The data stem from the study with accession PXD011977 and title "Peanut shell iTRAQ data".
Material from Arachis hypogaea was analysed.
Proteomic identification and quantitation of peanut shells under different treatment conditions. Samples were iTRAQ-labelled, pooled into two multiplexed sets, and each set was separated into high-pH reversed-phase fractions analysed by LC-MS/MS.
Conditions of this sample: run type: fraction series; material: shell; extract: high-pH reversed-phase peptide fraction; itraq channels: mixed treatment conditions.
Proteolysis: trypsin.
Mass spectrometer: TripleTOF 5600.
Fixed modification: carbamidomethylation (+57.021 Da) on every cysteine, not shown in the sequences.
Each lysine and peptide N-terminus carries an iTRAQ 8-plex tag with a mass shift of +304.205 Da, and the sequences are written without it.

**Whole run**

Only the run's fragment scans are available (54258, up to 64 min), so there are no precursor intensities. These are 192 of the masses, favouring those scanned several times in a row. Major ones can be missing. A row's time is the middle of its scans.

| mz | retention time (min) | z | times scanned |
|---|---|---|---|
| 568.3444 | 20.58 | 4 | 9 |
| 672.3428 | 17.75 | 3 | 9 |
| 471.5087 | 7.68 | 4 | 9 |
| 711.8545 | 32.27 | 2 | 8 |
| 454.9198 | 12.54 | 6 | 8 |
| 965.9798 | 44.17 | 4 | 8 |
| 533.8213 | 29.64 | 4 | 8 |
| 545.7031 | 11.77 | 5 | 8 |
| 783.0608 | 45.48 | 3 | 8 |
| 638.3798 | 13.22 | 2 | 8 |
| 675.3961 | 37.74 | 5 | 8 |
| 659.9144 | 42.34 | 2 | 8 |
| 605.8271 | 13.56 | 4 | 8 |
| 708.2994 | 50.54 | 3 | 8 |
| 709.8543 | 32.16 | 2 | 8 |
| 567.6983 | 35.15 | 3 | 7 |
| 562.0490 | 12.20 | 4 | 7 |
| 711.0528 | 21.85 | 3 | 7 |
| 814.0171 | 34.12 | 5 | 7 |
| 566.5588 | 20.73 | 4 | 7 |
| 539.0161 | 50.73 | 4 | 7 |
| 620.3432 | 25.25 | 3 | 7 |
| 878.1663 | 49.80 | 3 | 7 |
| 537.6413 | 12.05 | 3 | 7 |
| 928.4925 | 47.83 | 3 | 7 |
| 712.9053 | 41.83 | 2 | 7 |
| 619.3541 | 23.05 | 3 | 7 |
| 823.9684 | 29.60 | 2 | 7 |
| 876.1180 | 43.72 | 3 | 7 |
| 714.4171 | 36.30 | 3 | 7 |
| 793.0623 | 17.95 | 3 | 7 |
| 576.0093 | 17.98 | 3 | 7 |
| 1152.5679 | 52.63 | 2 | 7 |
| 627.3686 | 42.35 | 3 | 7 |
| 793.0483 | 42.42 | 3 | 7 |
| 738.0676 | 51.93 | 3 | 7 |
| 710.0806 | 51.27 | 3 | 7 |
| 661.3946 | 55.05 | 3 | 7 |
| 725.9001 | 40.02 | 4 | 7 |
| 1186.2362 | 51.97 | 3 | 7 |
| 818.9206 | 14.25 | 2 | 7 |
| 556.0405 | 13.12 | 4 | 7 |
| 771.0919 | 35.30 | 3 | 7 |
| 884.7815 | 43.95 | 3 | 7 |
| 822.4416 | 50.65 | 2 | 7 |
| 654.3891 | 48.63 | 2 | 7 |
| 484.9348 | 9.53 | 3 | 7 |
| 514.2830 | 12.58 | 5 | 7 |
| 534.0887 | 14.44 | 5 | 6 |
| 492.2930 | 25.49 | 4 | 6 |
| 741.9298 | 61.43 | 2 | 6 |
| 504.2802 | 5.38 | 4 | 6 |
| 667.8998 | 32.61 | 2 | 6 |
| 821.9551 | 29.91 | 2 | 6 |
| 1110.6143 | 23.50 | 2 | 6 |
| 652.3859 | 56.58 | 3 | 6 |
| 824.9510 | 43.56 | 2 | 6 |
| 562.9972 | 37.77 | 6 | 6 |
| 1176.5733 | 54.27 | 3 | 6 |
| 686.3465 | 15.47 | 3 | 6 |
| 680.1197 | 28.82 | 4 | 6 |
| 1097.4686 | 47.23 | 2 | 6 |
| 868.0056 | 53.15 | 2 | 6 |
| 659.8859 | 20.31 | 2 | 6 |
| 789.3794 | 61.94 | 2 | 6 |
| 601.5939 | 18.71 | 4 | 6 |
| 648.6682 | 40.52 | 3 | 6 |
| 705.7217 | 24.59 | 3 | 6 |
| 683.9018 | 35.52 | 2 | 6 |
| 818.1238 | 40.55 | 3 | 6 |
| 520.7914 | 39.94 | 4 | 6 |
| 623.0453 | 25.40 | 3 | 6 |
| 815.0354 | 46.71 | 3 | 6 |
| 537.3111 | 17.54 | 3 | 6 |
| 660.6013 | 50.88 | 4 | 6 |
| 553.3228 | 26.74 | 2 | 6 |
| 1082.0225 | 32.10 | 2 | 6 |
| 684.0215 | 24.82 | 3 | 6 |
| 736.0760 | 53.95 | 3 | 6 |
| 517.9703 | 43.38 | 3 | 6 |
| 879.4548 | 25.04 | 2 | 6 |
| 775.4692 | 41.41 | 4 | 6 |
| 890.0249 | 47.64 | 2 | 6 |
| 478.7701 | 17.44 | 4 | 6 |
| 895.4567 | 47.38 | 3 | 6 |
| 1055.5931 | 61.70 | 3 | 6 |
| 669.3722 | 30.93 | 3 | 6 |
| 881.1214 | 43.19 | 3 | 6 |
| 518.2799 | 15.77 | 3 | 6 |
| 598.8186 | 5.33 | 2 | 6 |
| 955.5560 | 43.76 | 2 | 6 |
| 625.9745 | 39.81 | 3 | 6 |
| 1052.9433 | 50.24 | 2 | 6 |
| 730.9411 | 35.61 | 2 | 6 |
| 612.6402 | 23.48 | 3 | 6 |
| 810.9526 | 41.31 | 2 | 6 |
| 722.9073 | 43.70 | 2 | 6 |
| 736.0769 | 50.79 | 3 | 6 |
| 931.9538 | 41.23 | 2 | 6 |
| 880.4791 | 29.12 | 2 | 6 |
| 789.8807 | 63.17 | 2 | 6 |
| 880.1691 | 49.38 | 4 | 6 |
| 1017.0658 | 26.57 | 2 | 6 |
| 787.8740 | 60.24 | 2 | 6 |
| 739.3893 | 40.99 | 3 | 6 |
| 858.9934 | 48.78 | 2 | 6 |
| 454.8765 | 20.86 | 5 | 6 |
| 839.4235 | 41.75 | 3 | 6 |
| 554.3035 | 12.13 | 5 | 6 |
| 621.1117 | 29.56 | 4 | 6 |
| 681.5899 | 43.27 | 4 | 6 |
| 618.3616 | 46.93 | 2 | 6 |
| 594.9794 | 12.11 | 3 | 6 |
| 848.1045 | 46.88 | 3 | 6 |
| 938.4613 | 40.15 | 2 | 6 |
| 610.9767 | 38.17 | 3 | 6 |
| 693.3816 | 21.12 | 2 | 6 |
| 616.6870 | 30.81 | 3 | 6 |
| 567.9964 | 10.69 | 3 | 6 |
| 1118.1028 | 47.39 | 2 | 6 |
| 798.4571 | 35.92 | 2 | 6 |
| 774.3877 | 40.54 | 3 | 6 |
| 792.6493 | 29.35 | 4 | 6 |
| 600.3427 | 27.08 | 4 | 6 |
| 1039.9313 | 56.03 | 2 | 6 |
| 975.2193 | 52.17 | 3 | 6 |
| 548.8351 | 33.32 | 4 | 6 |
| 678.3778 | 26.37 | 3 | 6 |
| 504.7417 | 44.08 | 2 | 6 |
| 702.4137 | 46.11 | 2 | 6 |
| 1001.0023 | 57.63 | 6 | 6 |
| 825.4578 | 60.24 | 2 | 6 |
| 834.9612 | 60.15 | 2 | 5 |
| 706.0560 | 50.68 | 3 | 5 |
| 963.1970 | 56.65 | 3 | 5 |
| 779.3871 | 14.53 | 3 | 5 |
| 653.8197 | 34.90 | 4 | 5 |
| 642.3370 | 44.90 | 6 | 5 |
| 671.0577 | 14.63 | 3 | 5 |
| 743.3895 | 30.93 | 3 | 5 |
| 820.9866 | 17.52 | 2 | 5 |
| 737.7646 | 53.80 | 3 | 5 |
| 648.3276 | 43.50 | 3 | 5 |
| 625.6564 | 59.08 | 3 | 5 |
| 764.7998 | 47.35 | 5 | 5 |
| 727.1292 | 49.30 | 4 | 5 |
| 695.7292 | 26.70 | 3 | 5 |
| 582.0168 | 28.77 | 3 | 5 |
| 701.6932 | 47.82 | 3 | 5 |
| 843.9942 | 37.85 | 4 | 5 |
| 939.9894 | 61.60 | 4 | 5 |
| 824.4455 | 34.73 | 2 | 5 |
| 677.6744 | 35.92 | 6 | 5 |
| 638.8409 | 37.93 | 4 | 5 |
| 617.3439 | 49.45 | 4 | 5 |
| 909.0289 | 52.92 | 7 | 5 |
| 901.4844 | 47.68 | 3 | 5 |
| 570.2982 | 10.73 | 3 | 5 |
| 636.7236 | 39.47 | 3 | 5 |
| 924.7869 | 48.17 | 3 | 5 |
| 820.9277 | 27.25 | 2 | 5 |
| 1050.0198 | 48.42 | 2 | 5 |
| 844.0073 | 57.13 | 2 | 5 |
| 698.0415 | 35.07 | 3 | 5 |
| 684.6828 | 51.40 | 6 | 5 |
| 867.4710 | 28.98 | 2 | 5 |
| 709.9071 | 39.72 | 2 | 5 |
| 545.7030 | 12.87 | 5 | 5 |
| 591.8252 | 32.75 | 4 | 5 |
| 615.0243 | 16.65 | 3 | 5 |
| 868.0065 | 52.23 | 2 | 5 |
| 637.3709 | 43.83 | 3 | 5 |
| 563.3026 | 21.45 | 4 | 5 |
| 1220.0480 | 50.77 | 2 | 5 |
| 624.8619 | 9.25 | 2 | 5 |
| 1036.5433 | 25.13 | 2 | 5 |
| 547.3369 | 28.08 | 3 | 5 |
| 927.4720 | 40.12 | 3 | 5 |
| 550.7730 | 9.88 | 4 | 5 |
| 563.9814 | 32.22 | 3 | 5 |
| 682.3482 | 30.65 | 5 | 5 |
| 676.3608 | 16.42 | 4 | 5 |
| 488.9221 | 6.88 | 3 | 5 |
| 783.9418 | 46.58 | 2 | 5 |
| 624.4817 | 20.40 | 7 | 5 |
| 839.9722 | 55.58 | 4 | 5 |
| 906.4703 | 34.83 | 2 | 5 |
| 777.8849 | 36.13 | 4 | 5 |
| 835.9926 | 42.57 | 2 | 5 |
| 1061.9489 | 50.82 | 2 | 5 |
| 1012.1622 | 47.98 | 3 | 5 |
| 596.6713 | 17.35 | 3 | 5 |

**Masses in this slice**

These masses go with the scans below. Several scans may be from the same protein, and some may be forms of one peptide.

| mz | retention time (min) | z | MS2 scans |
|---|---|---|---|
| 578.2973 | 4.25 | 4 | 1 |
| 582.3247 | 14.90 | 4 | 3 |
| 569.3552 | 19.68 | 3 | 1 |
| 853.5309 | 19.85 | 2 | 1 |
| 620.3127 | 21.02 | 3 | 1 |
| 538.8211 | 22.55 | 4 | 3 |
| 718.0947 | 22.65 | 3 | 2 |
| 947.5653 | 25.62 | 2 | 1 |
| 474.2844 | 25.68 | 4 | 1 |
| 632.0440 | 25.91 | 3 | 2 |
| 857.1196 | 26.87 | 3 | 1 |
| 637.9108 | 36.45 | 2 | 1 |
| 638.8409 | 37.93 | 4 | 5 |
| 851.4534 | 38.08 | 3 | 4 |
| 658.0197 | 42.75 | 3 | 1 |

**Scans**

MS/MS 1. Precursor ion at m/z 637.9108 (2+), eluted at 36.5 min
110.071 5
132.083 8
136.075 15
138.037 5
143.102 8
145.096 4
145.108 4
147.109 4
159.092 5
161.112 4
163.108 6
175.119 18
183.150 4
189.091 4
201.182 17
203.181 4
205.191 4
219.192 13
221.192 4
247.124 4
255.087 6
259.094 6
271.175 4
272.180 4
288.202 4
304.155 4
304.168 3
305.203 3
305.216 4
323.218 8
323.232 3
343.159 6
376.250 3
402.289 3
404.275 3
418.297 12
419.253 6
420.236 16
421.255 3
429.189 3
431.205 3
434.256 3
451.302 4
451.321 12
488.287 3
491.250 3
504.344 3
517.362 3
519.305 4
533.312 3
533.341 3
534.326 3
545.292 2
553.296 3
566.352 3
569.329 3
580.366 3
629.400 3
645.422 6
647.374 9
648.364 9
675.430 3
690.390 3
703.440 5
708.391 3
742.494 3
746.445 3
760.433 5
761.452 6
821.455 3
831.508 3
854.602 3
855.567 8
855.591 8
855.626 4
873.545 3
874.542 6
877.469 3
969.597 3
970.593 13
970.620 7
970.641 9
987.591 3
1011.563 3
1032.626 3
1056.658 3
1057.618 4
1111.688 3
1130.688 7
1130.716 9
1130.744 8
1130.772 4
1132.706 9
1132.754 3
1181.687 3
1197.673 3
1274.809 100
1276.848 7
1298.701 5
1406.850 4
Fragment annotation: 175.119 is y1, 288.202 is y2, 629.400 is y5, 742.494 is y6, 855.567 is y7, 419.253 is b1, 645.422 is b3, 271.175 is y2-NH3, 969.597 is b6-NH3, 504.344 is a2, 970.593 is b6-NH3 iso1
Matches:
* NLLILDLR picked at isotope +1 (prob. 60%)
Protein: Leucine-rich repeat-containing N-terminal plant-type domain-containing protein (Ahy_A04g017590, A0A445DBI6), if the peptide is right

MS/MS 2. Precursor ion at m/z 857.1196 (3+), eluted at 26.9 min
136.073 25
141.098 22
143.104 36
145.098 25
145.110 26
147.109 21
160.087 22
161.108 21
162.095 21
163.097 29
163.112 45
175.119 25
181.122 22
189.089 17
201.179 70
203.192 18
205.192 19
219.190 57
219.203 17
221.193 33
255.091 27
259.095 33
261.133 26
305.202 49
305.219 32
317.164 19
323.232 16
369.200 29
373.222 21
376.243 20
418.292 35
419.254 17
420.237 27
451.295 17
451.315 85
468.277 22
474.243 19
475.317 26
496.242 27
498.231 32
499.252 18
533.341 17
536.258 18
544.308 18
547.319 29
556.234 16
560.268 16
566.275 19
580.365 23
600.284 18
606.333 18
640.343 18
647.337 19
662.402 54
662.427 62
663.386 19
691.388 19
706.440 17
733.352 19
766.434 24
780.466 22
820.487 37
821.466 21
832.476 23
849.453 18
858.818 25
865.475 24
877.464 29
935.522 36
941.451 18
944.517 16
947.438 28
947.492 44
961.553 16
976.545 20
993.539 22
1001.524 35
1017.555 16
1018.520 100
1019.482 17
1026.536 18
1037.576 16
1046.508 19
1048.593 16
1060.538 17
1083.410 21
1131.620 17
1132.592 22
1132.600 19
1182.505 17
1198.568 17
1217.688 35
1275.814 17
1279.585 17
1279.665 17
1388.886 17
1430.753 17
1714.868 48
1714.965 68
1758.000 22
Fragment annotation: 451.315 is y1, 662.402 is y3, 820.487 is y5, 935.522 is y6, 1048.593 is y7, 419.254 is b1, 547.319 is b2, 947.492 is b6, 1018.520 is b7, 1131.620 is b8, 373.222 is y4-H2O++
Matches:
* NQADVDAIM[+15.9949]LEIDGTPNK picked at isotope +1 (prob. 99%)
Protein: phosphopyruvate hydratase (Ahy_B10g105156, A0A444X7E6)

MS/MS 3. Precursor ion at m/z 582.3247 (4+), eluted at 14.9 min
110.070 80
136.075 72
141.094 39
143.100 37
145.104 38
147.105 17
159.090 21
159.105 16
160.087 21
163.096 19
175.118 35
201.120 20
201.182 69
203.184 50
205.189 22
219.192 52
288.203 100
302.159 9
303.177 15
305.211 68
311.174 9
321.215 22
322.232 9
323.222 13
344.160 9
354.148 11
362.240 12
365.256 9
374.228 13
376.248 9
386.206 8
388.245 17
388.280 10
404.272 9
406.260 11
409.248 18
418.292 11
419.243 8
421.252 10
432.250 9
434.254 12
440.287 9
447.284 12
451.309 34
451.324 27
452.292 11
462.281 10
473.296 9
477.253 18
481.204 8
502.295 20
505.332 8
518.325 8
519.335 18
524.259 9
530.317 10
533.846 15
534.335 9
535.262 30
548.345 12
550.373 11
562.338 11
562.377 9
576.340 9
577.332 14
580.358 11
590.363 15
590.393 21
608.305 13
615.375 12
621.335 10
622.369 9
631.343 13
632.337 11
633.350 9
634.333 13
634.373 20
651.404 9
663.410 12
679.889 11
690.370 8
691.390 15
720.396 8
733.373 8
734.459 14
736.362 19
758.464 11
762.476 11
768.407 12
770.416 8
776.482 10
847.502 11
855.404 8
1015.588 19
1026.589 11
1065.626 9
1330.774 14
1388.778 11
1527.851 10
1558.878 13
Fragment annotation: 175.118 is y1, 288.203 is y2, 502.295 is y4, 615.375 is y5, 418.292 is b1, 505.332 is b2, 663.410 is b4, 776.482 is b5, 386.206 is y3-NH3, 758.464 is b5-H2O, 690.370 is b11-H2O++, 110.070 is H immonium, 305.211 is intact tag
Matches:
* LSGTIHEGIGQLSNLVDLR (prob. 40%)
Protein: Leucine-rich repeat-containing N-terminal plant-type domain-containing protein (Ahy_A04g017590, A0A445DBI6), if the peptide is right

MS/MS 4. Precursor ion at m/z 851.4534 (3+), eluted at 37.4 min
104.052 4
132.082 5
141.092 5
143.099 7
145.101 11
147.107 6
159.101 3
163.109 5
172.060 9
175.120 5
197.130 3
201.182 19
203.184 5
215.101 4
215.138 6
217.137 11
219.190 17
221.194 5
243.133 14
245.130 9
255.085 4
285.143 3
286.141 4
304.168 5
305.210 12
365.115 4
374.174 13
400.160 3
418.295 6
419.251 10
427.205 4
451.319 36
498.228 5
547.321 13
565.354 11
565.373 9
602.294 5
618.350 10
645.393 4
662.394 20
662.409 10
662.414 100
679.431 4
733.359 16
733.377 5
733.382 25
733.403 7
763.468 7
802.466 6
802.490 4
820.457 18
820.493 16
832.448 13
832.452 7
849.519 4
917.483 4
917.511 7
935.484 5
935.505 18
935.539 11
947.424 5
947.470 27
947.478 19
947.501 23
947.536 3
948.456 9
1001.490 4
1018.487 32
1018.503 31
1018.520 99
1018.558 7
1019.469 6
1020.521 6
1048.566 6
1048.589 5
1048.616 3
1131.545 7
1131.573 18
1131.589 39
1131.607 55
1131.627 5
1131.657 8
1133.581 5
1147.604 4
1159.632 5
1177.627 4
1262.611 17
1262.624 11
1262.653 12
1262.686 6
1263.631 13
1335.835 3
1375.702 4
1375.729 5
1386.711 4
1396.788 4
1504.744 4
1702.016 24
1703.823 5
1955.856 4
Fragment annotation: 451.319 is y1, 565.354 is y2, 662.414 is y3, 763.468 is y4, 820.493 is y5, 935.505 is y6, 1048.589 is y7, 1177.627 is y8, 419.251 is b1, 547.321 is b2, 618.350 is b3, 733.377 is b4, 832.448 is b5, 947.470 is b6, 1018.503 is b7, 1131.589 is b8, 1262.624 is b9, 1375.729 is b10, 1504.744 is b11, 645.393 is y3-NH3, 802.466 is y5-H2O, 917.511 is y6-H2O, 1159.632 is y8-H2O, 1001.490 is b7-NH3, 286.141 is int ADV, 374.174 is int MLE, 104.052 is M immonium, 305.210 is intact tag, 1263.631 is b9 iso1
Matches:
* NQADVDAIMLEIDGTPNK (prob. 99%)
Protein: phosphopyruvate hydratase (Ahy_B10g105156, A0A444X7E6)

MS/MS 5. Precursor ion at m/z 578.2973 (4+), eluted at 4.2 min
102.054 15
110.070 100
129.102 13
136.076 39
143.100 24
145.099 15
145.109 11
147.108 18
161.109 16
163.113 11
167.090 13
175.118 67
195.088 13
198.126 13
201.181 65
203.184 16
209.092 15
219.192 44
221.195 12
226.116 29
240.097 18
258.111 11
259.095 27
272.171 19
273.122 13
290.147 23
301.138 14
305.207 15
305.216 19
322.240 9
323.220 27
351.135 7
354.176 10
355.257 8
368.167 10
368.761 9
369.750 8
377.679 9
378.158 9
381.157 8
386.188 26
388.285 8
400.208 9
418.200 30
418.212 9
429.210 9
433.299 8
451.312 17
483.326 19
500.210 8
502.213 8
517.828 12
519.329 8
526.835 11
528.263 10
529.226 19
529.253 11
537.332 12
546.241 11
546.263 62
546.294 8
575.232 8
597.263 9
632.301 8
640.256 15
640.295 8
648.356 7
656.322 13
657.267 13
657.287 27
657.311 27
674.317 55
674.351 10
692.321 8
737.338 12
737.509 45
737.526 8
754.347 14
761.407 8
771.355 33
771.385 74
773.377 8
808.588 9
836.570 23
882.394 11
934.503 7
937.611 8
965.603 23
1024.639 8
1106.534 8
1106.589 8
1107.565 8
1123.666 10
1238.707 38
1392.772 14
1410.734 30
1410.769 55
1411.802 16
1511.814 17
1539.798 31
Fragment annotation: 175.118 is y1, 290.147 is y2, 418.200 is y3, 546.263 is y4, 674.317 is y5, 771.385 is y6, 386.188 is y6++, 737.509 is b1, 836.570 is b2, 965.603 is b3, 526.835 is b4++, 1123.666 is b5, 1238.707 is b6, 1410.769 is b8, 1539.798 is b9, 273.122 is y2-NH3, 528.263 is y4-H2O, 529.226 is y4-NH3, 656.322 is y5-H2O, 657.287 is y5-NH3, 754.347 is y6-NH3, 377.679 is y6-NH3++, 882.394 is y7-H2O, 517.828 is b4-H2O++, 1392.772 is b8-H2O, 761.407 is b9-H2O++, 808.588 is a2, 937.611 is a3, 1511.814 is a9, 354.176 is int PQQ, 500.210 is int QQQD, 597.263 is int PQQQD, 102.054 is E immonium
Matches:
* KVESADGDEPQQQDR (prob. 99%)
Protein: peptidylprolyl isomerase (Ahy_B05g078813, A0A444Z830)

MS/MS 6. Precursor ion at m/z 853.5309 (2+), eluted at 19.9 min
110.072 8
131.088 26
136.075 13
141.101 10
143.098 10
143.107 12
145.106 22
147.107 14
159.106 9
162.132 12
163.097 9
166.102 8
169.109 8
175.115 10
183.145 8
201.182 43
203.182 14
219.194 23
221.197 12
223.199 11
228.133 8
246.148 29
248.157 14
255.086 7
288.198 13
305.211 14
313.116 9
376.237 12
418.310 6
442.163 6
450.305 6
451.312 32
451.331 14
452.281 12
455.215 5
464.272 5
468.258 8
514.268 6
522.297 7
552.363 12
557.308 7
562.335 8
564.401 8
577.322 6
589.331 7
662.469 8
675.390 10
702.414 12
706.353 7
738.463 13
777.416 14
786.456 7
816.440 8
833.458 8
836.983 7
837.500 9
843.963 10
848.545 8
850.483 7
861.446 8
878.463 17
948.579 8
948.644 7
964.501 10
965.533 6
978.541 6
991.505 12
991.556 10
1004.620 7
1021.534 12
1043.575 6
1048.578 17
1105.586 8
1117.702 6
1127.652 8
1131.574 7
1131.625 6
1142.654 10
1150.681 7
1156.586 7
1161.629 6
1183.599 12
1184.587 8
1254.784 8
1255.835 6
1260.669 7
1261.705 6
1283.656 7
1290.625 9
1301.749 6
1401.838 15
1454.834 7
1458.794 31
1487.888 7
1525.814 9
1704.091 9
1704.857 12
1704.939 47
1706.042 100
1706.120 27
Fragment annotation: 451.312 is y1, 564.401 is y2, 848.545 is y5, 1004.620 is y7, 1117.702 is y8, 1254.784 is y9, 452.281 is b1, 589.331 is b2, 702.414 is b3, 1043.575 is b7, 522.297 is b7++, 1142.654 is b8, 1706.042 is prec, 110.072 is H immonium, 305.211 is intact tag
Matches:
* FHLGVGQVIK (prob. 90%)
Protein: peptidylprolyl isomerase (Ahy_B05g078813, A0A444Z830)

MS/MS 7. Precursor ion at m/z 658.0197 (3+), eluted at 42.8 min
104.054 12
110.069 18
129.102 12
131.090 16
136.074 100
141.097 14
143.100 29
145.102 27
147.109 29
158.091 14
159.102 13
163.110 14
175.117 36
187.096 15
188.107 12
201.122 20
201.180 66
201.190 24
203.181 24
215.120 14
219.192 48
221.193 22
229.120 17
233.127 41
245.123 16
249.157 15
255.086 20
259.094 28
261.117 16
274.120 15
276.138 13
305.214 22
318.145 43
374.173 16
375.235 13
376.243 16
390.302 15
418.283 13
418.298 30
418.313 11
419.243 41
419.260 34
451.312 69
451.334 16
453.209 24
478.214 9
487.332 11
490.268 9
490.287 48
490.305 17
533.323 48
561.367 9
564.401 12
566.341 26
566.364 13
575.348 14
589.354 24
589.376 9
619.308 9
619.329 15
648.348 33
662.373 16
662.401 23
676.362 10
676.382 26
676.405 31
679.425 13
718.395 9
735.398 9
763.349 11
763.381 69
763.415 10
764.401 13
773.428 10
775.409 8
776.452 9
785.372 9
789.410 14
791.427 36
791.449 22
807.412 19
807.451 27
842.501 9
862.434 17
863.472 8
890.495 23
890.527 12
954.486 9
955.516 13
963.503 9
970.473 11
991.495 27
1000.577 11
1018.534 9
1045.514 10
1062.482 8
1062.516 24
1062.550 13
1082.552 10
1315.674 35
Fragment annotation: 175.117 is y1, 375.235 is y3, 575.348 is y5, 662.373 is y6, 791.427 is y7, 890.495 is y8, 1018.534 is y9, 419.260 is b1, 490.287 is b2, 589.354 is b3, 676.382 is b4, 807.412 is b5, 954.486 is b6, 1082.552 is b7, 158.091 is y1-NH3, 245.123 is y2-NH3, 773.428 is y7-H2O, 789.410 is b5-H2O, 561.367 is a3, 104.054 is M immonium
Matches:
* NAVSMFQVESSILSR (prob. 99%)
Protein: DUF5110 domain-containing protein (Ahy_Scaffold1g107315, A0A444WVB5)

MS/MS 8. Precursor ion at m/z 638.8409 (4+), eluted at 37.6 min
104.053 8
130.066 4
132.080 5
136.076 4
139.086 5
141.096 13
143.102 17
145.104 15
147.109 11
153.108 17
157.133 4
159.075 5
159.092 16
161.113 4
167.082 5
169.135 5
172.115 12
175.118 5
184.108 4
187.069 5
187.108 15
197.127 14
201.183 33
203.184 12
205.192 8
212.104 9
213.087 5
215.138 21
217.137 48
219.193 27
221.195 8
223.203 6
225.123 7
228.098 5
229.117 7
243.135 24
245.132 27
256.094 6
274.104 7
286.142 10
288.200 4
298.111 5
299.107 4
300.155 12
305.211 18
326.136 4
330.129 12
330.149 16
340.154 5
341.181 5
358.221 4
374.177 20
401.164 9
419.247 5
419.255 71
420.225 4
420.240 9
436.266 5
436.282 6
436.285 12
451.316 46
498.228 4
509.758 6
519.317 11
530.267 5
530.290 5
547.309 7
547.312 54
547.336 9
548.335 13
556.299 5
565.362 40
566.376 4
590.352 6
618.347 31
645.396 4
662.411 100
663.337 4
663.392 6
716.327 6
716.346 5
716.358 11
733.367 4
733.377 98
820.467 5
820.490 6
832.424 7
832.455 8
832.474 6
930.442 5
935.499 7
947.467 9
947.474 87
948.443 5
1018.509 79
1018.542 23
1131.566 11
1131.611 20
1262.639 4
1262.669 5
Same neutral mass as scan 4, in a different charge state and at about the same time. Shared peaks include scan 4's b7, b8, b9, y1, y2, y3, y5 and y6.
Fragment annotation: 451.316 is y1, 565.362 is y2, 662.411 is y3, 820.490 is y5, 935.499 is y6, 419.255 is b1, 547.312 is b2, 618.347 is b3, 733.377 is b4, 832.455 is b5, 947.474 is b6, 1018.509 is b7, 1131.611 is b8, 1262.639 is b9, 548.335 is y2-NH3, 645.396 is y3-NH3, 530.290 is b2-NH3, 716.358 is b4-NH3, 930.442 is b6-NH3, 519.317 is a2, 590.352 is a3, 159.075 is int GT, 184.108 is int PN-CO, 187.069 is int AD, 212.104 is int PN, 215.138 is int LE-CO, 217.137 is int IM-CO, 225.123 is int LE-H2O, 229.117 is int ID, 243.135 is int LE, 245.132 is int IM, 256.094 is int DGT-H2O, 274.104 is int DGT, 286.142 is int ADV, 300.155 is int DAI, 330.129 is int DVD, 374.177 is int MLE, 401.164 is int ADVD, 104.053 is M immonium, 305.211 is intact tag
Matches:
* NQADVDAIMLEIDGTPNK (prob. 99%)
Protein: phosphopyruvate hydratase (Ahy_B10g105156, A0A444X7E6)

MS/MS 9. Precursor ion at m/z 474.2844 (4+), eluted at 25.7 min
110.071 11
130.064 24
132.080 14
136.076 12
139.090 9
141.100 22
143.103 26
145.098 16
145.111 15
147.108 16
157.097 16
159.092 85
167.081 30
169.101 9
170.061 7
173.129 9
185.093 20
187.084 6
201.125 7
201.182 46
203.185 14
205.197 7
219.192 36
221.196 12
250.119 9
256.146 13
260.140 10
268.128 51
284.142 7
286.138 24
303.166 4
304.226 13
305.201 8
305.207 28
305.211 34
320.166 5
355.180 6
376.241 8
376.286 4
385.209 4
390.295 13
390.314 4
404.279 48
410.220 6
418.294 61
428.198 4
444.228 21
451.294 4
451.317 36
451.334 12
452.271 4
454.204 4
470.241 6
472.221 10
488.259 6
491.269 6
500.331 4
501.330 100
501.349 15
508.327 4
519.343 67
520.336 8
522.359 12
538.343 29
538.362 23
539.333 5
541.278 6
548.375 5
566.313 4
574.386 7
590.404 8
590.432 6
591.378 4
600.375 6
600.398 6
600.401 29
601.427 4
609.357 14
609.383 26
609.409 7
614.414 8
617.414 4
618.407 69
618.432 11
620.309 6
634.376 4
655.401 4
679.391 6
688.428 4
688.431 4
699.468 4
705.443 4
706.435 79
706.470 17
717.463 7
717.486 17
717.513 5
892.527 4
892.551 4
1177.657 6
Fragment annotation: 451.317 is y1, 538.343 is y2, 609.383 is y3, 305.201 is y3++, 706.435 is y4, 892.527 is y5, 1177.657 is y8, 418.294 is b1, 519.343 is b2, 618.407 is b3, 717.486 is b4, 520.336 is y2-H2O, 591.378 is y3-H2O, 688.428 is y4-H2O, 679.391 is y10-H2O++, 501.330 is b2-H2O, 600.401 is b3-H2O, 699.468 is b4-H2O, 390.295 is a1, 157.097 is int PS-CO, 167.081 is int PS-H2O, 185.093 is int PS, 268.128 is int PST-H2O, 286.138 is int PST, 385.209 is int VPST, 472.221 is int PSTW, 159.092 is W immonium, 305.211 is intact tag
Matches:
* ITVVPSTWPASK (prob. 99%)
Protein: carbamoyl-phosphate synthase (glutamine-hydrolyzing) (Ahy_B10g102265, A0A444X1R7)

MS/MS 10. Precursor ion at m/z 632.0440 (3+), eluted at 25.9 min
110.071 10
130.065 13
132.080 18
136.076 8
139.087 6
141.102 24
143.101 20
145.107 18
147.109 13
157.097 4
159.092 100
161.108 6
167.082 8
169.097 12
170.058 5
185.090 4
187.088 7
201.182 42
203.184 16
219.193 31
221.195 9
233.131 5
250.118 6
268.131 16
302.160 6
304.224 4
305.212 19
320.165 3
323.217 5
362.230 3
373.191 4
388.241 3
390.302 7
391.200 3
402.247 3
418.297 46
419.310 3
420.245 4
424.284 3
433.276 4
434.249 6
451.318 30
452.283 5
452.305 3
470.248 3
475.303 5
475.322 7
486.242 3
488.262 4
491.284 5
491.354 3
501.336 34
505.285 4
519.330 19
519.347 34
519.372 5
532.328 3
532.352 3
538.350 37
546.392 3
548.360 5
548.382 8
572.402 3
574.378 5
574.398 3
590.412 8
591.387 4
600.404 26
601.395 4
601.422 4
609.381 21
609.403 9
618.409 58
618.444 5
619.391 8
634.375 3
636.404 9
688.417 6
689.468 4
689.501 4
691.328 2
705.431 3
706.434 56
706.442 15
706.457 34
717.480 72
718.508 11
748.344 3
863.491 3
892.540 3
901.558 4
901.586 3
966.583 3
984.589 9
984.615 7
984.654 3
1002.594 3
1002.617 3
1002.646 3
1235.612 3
Same neutral mass as scan 9, in a different charge state and at about the same time. Recurring here: scan 9's b1, b2, b3, b4, y1, y2, y3 and y4.
Fragment annotation: 451.318 is y1, 538.350 is y2, 609.381 is y3, 706.442 is y4, 418.297 is b1, 519.347 is b2, 618.409 is b3, 717.480 is b4, 901.558 is b6, 1002.617 is b7, 591.387 is y3-H2O, 688.417 is y4-H2O, 501.336 is b2-H2O, 600.404 is b3-H2O, 984.615 is b7-H2O, 390.302 is a1, 491.354 is a2, 590.412 is a3, 141.102 is int PA-CO, 157.097 is int PS-CO, 167.082 is int PS-H2O, 169.097 is int PA, 185.090 is int PS, 159.092 is W immonium, 305.212 is intact tag
Matches:
* ITVVPSTWPASK (prob. 99%)
Protein: carbamoyl-phosphate synthase (glutamine-hydrolyzing) (Ahy_B10g102265, A0A444X1R7)

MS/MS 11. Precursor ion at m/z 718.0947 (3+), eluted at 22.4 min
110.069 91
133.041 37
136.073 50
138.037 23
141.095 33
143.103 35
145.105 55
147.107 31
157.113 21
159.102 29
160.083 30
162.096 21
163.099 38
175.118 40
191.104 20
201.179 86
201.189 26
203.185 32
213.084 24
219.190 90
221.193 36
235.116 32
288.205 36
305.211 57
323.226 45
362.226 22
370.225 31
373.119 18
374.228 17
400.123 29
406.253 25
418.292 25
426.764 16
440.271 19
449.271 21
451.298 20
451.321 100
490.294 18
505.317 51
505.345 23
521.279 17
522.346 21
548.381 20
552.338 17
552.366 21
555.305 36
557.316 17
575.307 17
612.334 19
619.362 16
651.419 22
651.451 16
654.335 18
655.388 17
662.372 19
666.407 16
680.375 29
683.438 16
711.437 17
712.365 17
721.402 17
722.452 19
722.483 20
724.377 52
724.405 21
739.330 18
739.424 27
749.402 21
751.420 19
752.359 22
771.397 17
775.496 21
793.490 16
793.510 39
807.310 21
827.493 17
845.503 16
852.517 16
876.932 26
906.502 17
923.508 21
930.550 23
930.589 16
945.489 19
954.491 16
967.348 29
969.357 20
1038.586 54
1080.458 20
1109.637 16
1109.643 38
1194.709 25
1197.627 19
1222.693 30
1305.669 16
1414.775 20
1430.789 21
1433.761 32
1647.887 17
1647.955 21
Fragment annotation: 451.321 is y1, 552.366 is y2, 722.483 is y4, 793.510 is y5, 930.550 is y6, 1647.955 is y13, 406.253 is b1, 370.225 is b4++, 852.517 is b5, 426.764 is b5++, 1038.586 is b7, 1109.637 is b8, 1222.693 is b9, 680.375 is b10++, 1430.789 is b11, 751.420 is b12++, 775.496 is y5-H2O, 1194.709 is a9, 110.069 is H immonium, 305.211 is intact tag
Matches:
* TVPHLADAIHAAVTK (prob. 99%)
Protein: Aspartate aminotransferase (Ahy_A10g048140, A0A445B4C1)

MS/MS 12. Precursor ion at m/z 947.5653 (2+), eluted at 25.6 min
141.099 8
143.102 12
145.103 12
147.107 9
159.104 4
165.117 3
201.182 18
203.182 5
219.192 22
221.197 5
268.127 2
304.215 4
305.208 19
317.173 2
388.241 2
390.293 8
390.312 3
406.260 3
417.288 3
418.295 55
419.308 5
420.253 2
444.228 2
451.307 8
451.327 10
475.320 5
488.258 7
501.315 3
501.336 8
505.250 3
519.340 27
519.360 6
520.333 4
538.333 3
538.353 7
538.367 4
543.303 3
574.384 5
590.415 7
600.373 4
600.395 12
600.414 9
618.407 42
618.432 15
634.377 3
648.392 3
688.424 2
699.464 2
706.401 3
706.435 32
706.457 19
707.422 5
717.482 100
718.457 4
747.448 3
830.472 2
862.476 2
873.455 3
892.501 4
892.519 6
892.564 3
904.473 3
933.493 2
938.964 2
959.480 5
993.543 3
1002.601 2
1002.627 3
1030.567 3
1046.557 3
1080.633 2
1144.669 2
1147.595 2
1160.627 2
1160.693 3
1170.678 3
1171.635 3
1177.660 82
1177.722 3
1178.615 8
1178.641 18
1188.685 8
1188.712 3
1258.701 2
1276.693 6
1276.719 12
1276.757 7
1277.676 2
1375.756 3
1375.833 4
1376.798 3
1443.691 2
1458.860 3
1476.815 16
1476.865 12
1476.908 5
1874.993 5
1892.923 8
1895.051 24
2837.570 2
Same neutral mass as scan 10, at another charge and at about the same time. The peaks in common include that scan's b1, b2, b3, b4, b7, y1, y2 and y4.
Fragment annotation: 451.307 is y1, 538.353 is y2, 706.435 is y4, 892.519 is y5, 993.543 is y6, 1177.660 is y8, 1276.719 is y9, 1375.756 is y10, 1476.815 is y11, 418.295 is b1, 519.340 is b2, 618.407 is b3, 717.482 is b4, 1002.601 is b7, 1188.685 is b8, 520.333 is y2-H2O, 688.424 is y4-H2O, 1160.627 is y8-NH3, 1258.701 is y9-H2O, 501.336 is b2-H2O, 600.395 is b3-H2O, 699.464 is b4-H2O, 1170.678 is b8-H2O, 390.293 is a1, 590.415 is a3, 1160.693 is a8, 305.208 is intact tag
Matches:
* ITVVPSTWPASK (prob. 99%)
Protein: carbamoyl-phosphate synthase (glutamine-hydrolyzing) (Ahy_B10g102265, A0A444X1R7)

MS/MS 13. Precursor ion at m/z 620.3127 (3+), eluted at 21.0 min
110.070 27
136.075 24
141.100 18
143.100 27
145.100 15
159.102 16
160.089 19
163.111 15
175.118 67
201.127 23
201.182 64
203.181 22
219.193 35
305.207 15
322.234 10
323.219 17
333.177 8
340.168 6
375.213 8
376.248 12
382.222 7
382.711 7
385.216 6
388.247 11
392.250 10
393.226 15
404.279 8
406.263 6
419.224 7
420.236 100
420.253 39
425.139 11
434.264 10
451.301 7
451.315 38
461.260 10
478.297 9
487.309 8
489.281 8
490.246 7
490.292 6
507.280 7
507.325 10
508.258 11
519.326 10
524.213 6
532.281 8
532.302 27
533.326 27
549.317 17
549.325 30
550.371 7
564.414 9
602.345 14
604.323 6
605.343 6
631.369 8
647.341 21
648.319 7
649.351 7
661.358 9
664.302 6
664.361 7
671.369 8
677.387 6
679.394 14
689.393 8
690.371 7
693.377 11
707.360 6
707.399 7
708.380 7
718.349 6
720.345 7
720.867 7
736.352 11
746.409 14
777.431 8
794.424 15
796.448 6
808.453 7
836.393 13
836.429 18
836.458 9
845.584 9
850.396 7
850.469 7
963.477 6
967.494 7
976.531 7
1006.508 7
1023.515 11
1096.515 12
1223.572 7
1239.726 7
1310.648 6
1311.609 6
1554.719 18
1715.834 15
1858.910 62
Fragment annotation: 175.118 is y1, 478.297 is y3, 549.325 is y4, 664.361 is y5, 1023.515 is y8, 720.345 is y12++, 420.236 is b1, 533.326 is b2, 707.399 is b4, 836.429 is b5, 1096.515 is b7, 461.260 is y3-NH3, 532.302 is y4-NH3, 602.345 is b3-H2O, 392.250 is a1, 679.394 is a4, 375.213 is int AFR, 490.246 is int DAFR
Matches:
* DLSSEMEVDAFRR (prob. 99%)
Protein: Ribosomal RNA-processing protein 43 (Ahy_A06g026779, A0A445CLN9)

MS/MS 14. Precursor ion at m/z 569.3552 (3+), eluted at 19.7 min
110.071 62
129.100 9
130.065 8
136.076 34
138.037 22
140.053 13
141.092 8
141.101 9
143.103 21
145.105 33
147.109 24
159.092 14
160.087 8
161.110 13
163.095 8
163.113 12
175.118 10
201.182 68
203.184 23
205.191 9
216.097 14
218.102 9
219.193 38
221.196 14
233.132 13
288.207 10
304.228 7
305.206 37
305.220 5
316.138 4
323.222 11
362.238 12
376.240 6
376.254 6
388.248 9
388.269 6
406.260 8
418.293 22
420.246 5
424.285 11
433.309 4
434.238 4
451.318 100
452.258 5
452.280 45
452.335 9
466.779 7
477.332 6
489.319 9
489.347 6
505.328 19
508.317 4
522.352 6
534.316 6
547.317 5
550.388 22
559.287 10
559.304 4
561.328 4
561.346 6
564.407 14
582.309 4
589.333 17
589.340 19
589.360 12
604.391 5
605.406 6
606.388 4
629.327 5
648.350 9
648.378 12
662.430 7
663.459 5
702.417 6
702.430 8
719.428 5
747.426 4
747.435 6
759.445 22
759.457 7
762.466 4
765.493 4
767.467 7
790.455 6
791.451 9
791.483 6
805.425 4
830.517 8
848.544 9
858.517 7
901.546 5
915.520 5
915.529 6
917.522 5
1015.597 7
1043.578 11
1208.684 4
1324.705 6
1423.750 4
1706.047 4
The same neutral mass as scan 6, in a different charge state and at about the same time. Shared peaks include that scan's b1, b2, b3, b7, y1, y2 and y5.
Fragment annotation: 451.318 is y1, 564.407 is y2, 663.459 is y3, 848.544 is y5, 452.280 is b1, 589.340 is b2, 702.430 is b3, 759.445 is b4, 858.517 is b5, 915.529 is b6, 1043.578 is b7, 433.309 is y1-H2O, 424.285 is a1, 561.346 is a2, 830.517 is a5, 1015.597 is a7, 1706.047 is prec, 110.071 is H immonium
Matches:
* FHLGVGQVIK (prob. 99%)
Protein: peptidylprolyl isomerase (Ahy_B05g078813, A0A444Z830)

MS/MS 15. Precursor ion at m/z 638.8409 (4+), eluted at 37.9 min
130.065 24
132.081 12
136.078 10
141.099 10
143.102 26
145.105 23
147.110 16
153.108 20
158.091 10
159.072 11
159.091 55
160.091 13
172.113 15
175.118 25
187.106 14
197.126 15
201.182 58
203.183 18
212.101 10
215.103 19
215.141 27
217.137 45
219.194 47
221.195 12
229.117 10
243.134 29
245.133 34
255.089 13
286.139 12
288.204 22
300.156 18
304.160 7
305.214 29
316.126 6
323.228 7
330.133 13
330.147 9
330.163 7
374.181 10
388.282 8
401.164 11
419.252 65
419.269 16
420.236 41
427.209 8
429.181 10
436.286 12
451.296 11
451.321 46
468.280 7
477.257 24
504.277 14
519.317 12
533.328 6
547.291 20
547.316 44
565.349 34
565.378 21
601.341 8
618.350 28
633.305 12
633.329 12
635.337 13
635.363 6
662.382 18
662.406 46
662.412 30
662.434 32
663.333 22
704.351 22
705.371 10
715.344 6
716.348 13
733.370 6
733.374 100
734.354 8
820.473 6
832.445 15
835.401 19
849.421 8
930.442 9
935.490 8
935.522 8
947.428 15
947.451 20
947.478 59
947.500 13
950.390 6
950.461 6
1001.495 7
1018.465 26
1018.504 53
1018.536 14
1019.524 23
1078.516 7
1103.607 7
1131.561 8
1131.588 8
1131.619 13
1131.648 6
Same precursor as scan 8 and at about the same time. Shared peaks include scan 8's b4, b5, b6, b7, b8, y1, y3 and y5.
Fragment annotation: 451.321 is y1, 662.412 is y3, 820.473 is y5, 935.522 is y6, 419.252 is b1, 547.316 is b2, 618.350 is b3, 733.374 is b4, 832.445 is b5, 947.478 is b6, 1018.504 is b7, 1131.588 is b8, 716.348 is b4-NH3, 930.442 is b6-NH3, 1001.495 is b7-NH3, 519.317 is a2, 286.139 is int ADV, 300.156 is int DAI, 401.164 is int ADVD, 305.214 is intact tag
Matches:
* NQADVDAIMLEIDGTPNK (prob. 99%)
Protein: phosphopyruvate hydratase (Ahy_B10g105156, A0A444X7E6)

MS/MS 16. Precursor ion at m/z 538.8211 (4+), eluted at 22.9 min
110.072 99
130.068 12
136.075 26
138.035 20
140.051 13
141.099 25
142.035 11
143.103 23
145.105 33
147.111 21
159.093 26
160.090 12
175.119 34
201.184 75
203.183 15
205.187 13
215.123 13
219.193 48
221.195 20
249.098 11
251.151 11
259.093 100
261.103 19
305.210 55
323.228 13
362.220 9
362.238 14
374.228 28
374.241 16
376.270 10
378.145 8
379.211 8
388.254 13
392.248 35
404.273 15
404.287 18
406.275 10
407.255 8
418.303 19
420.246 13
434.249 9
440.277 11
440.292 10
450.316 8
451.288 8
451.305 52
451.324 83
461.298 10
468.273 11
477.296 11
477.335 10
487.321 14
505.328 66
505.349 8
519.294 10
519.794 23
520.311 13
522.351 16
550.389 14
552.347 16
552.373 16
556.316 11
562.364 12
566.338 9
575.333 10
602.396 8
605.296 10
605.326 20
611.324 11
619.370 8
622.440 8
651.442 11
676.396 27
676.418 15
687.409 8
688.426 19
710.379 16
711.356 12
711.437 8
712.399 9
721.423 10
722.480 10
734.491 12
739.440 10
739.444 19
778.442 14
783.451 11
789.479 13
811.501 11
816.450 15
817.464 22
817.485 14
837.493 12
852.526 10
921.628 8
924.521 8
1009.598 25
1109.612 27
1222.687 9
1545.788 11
The same neutral mass as scan 11, at another charge and at about the same time. Shared peaks include that scan's b5, b8, b9, y1, y2 and y4.
Fragment annotation: 451.324 is y1, 552.373 is y2, 651.442 is y3, 722.480 is y4, 434.249 is y10+++, 505.328 is b2, 739.440 is b4, 852.526 is b5, 519.794 is b7++, 1109.612 is b8, 1222.687 is b9, 388.254 is y5-H2O++, 487.321 is b2-H2O, 721.423 is b4-H2O, 477.335 is a2, 379.211 is int HAAV, 110.072 is H immonium, 305.210 is intact tag
Matches:
* TVPHLADAIHAAVTK (prob. 99%)
Protein: Aspartate aminotransferase (Ahy_A10g048140, A0A445B4C1)

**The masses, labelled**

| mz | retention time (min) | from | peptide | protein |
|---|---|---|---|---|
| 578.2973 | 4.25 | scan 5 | KVESADGDEPQQQDR | peptidylprolyl isomerase (A0A444Z830) |
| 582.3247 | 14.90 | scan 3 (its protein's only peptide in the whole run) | LSGTIHEGIGQLSNLVDLR (only a guess) | Leucine-rich repeat-containing N-terminal plant-type domain-containing protein (A0A445DBI6), if the peptide is right (rests on one peptide) |
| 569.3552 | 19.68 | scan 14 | FHLGVGQVIK | peptidylprolyl isomerase (A0A444Z830) |
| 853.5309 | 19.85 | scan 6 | FHLGVGQVIK | peptidylprolyl isomerase (A0A444Z830) |
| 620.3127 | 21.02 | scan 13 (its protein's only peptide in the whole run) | DLSSEMEVDAFRR | Ribosomal RNA-processing protein 43 (A0A445CLN9) (rests on one peptide) |
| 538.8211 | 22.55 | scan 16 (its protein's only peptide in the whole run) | TVPHLADAIHAAVTK | Aspartate aminotransferase (A0A445B4C1) (rests on one peptide) |
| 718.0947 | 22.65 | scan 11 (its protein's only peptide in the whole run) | TVPHLADAIHAAVTK | Aspartate aminotransferase (A0A445B4C1) (rests on one peptide) |
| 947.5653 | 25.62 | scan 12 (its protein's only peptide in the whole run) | ITVVPSTWPASK | carbamoyl-phosphate synthase (glutamine-hydrolyzing) (A0A444X1R7) (rests on one peptide) |
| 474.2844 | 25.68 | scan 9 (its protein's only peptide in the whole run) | ITVVPSTWPASK | carbamoyl-phosphate synthase (glutamine-hydrolyzing) (A0A444X1R7) (rests on one peptide) |
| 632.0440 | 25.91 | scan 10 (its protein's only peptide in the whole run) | ITVVPSTWPASK | carbamoyl-phosphate synthase (glutamine-hydrolyzing) (A0A444X1R7) (rests on one peptide) |
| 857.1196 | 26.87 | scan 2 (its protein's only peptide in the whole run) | NQADVDAIM[+15.9949]LEIDGTPNK picked at isotope +1 | phosphopyruvate hydratase (A0A444X7E6) (rests on one peptide) |
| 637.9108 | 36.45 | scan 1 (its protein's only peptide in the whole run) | NLLILDLR picked at isotope +1 (uncertain) | Leucine-rich repeat-containing N-terminal plant-type domain-containing protein (A0A445DBI6), if the peptide is right (rests on one peptide) |
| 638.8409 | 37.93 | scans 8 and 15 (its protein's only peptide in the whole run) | NQADVDAIMLEIDGTPNK | phosphopyruvate hydratase (A0A444X7E6) (rests on one peptide) |
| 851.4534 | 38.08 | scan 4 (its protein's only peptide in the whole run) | NQADVDAIMLEIDGTPNK | phosphopyruvate hydratase (A0A444X7E6) (rests on one peptide) |
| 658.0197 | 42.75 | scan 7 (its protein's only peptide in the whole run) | NAVSMFQVESSILSR | DUF5110 domain-containing protein (A0A444WVB5) (rests on one peptide) |

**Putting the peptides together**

- Scans 5, 6 and 14: 2 peptides of peptidylprolyl isomerase (Ahy_B05g078813, A0A444Z830). These scans cover residues 259-273 and 435-444 of its 494 residues.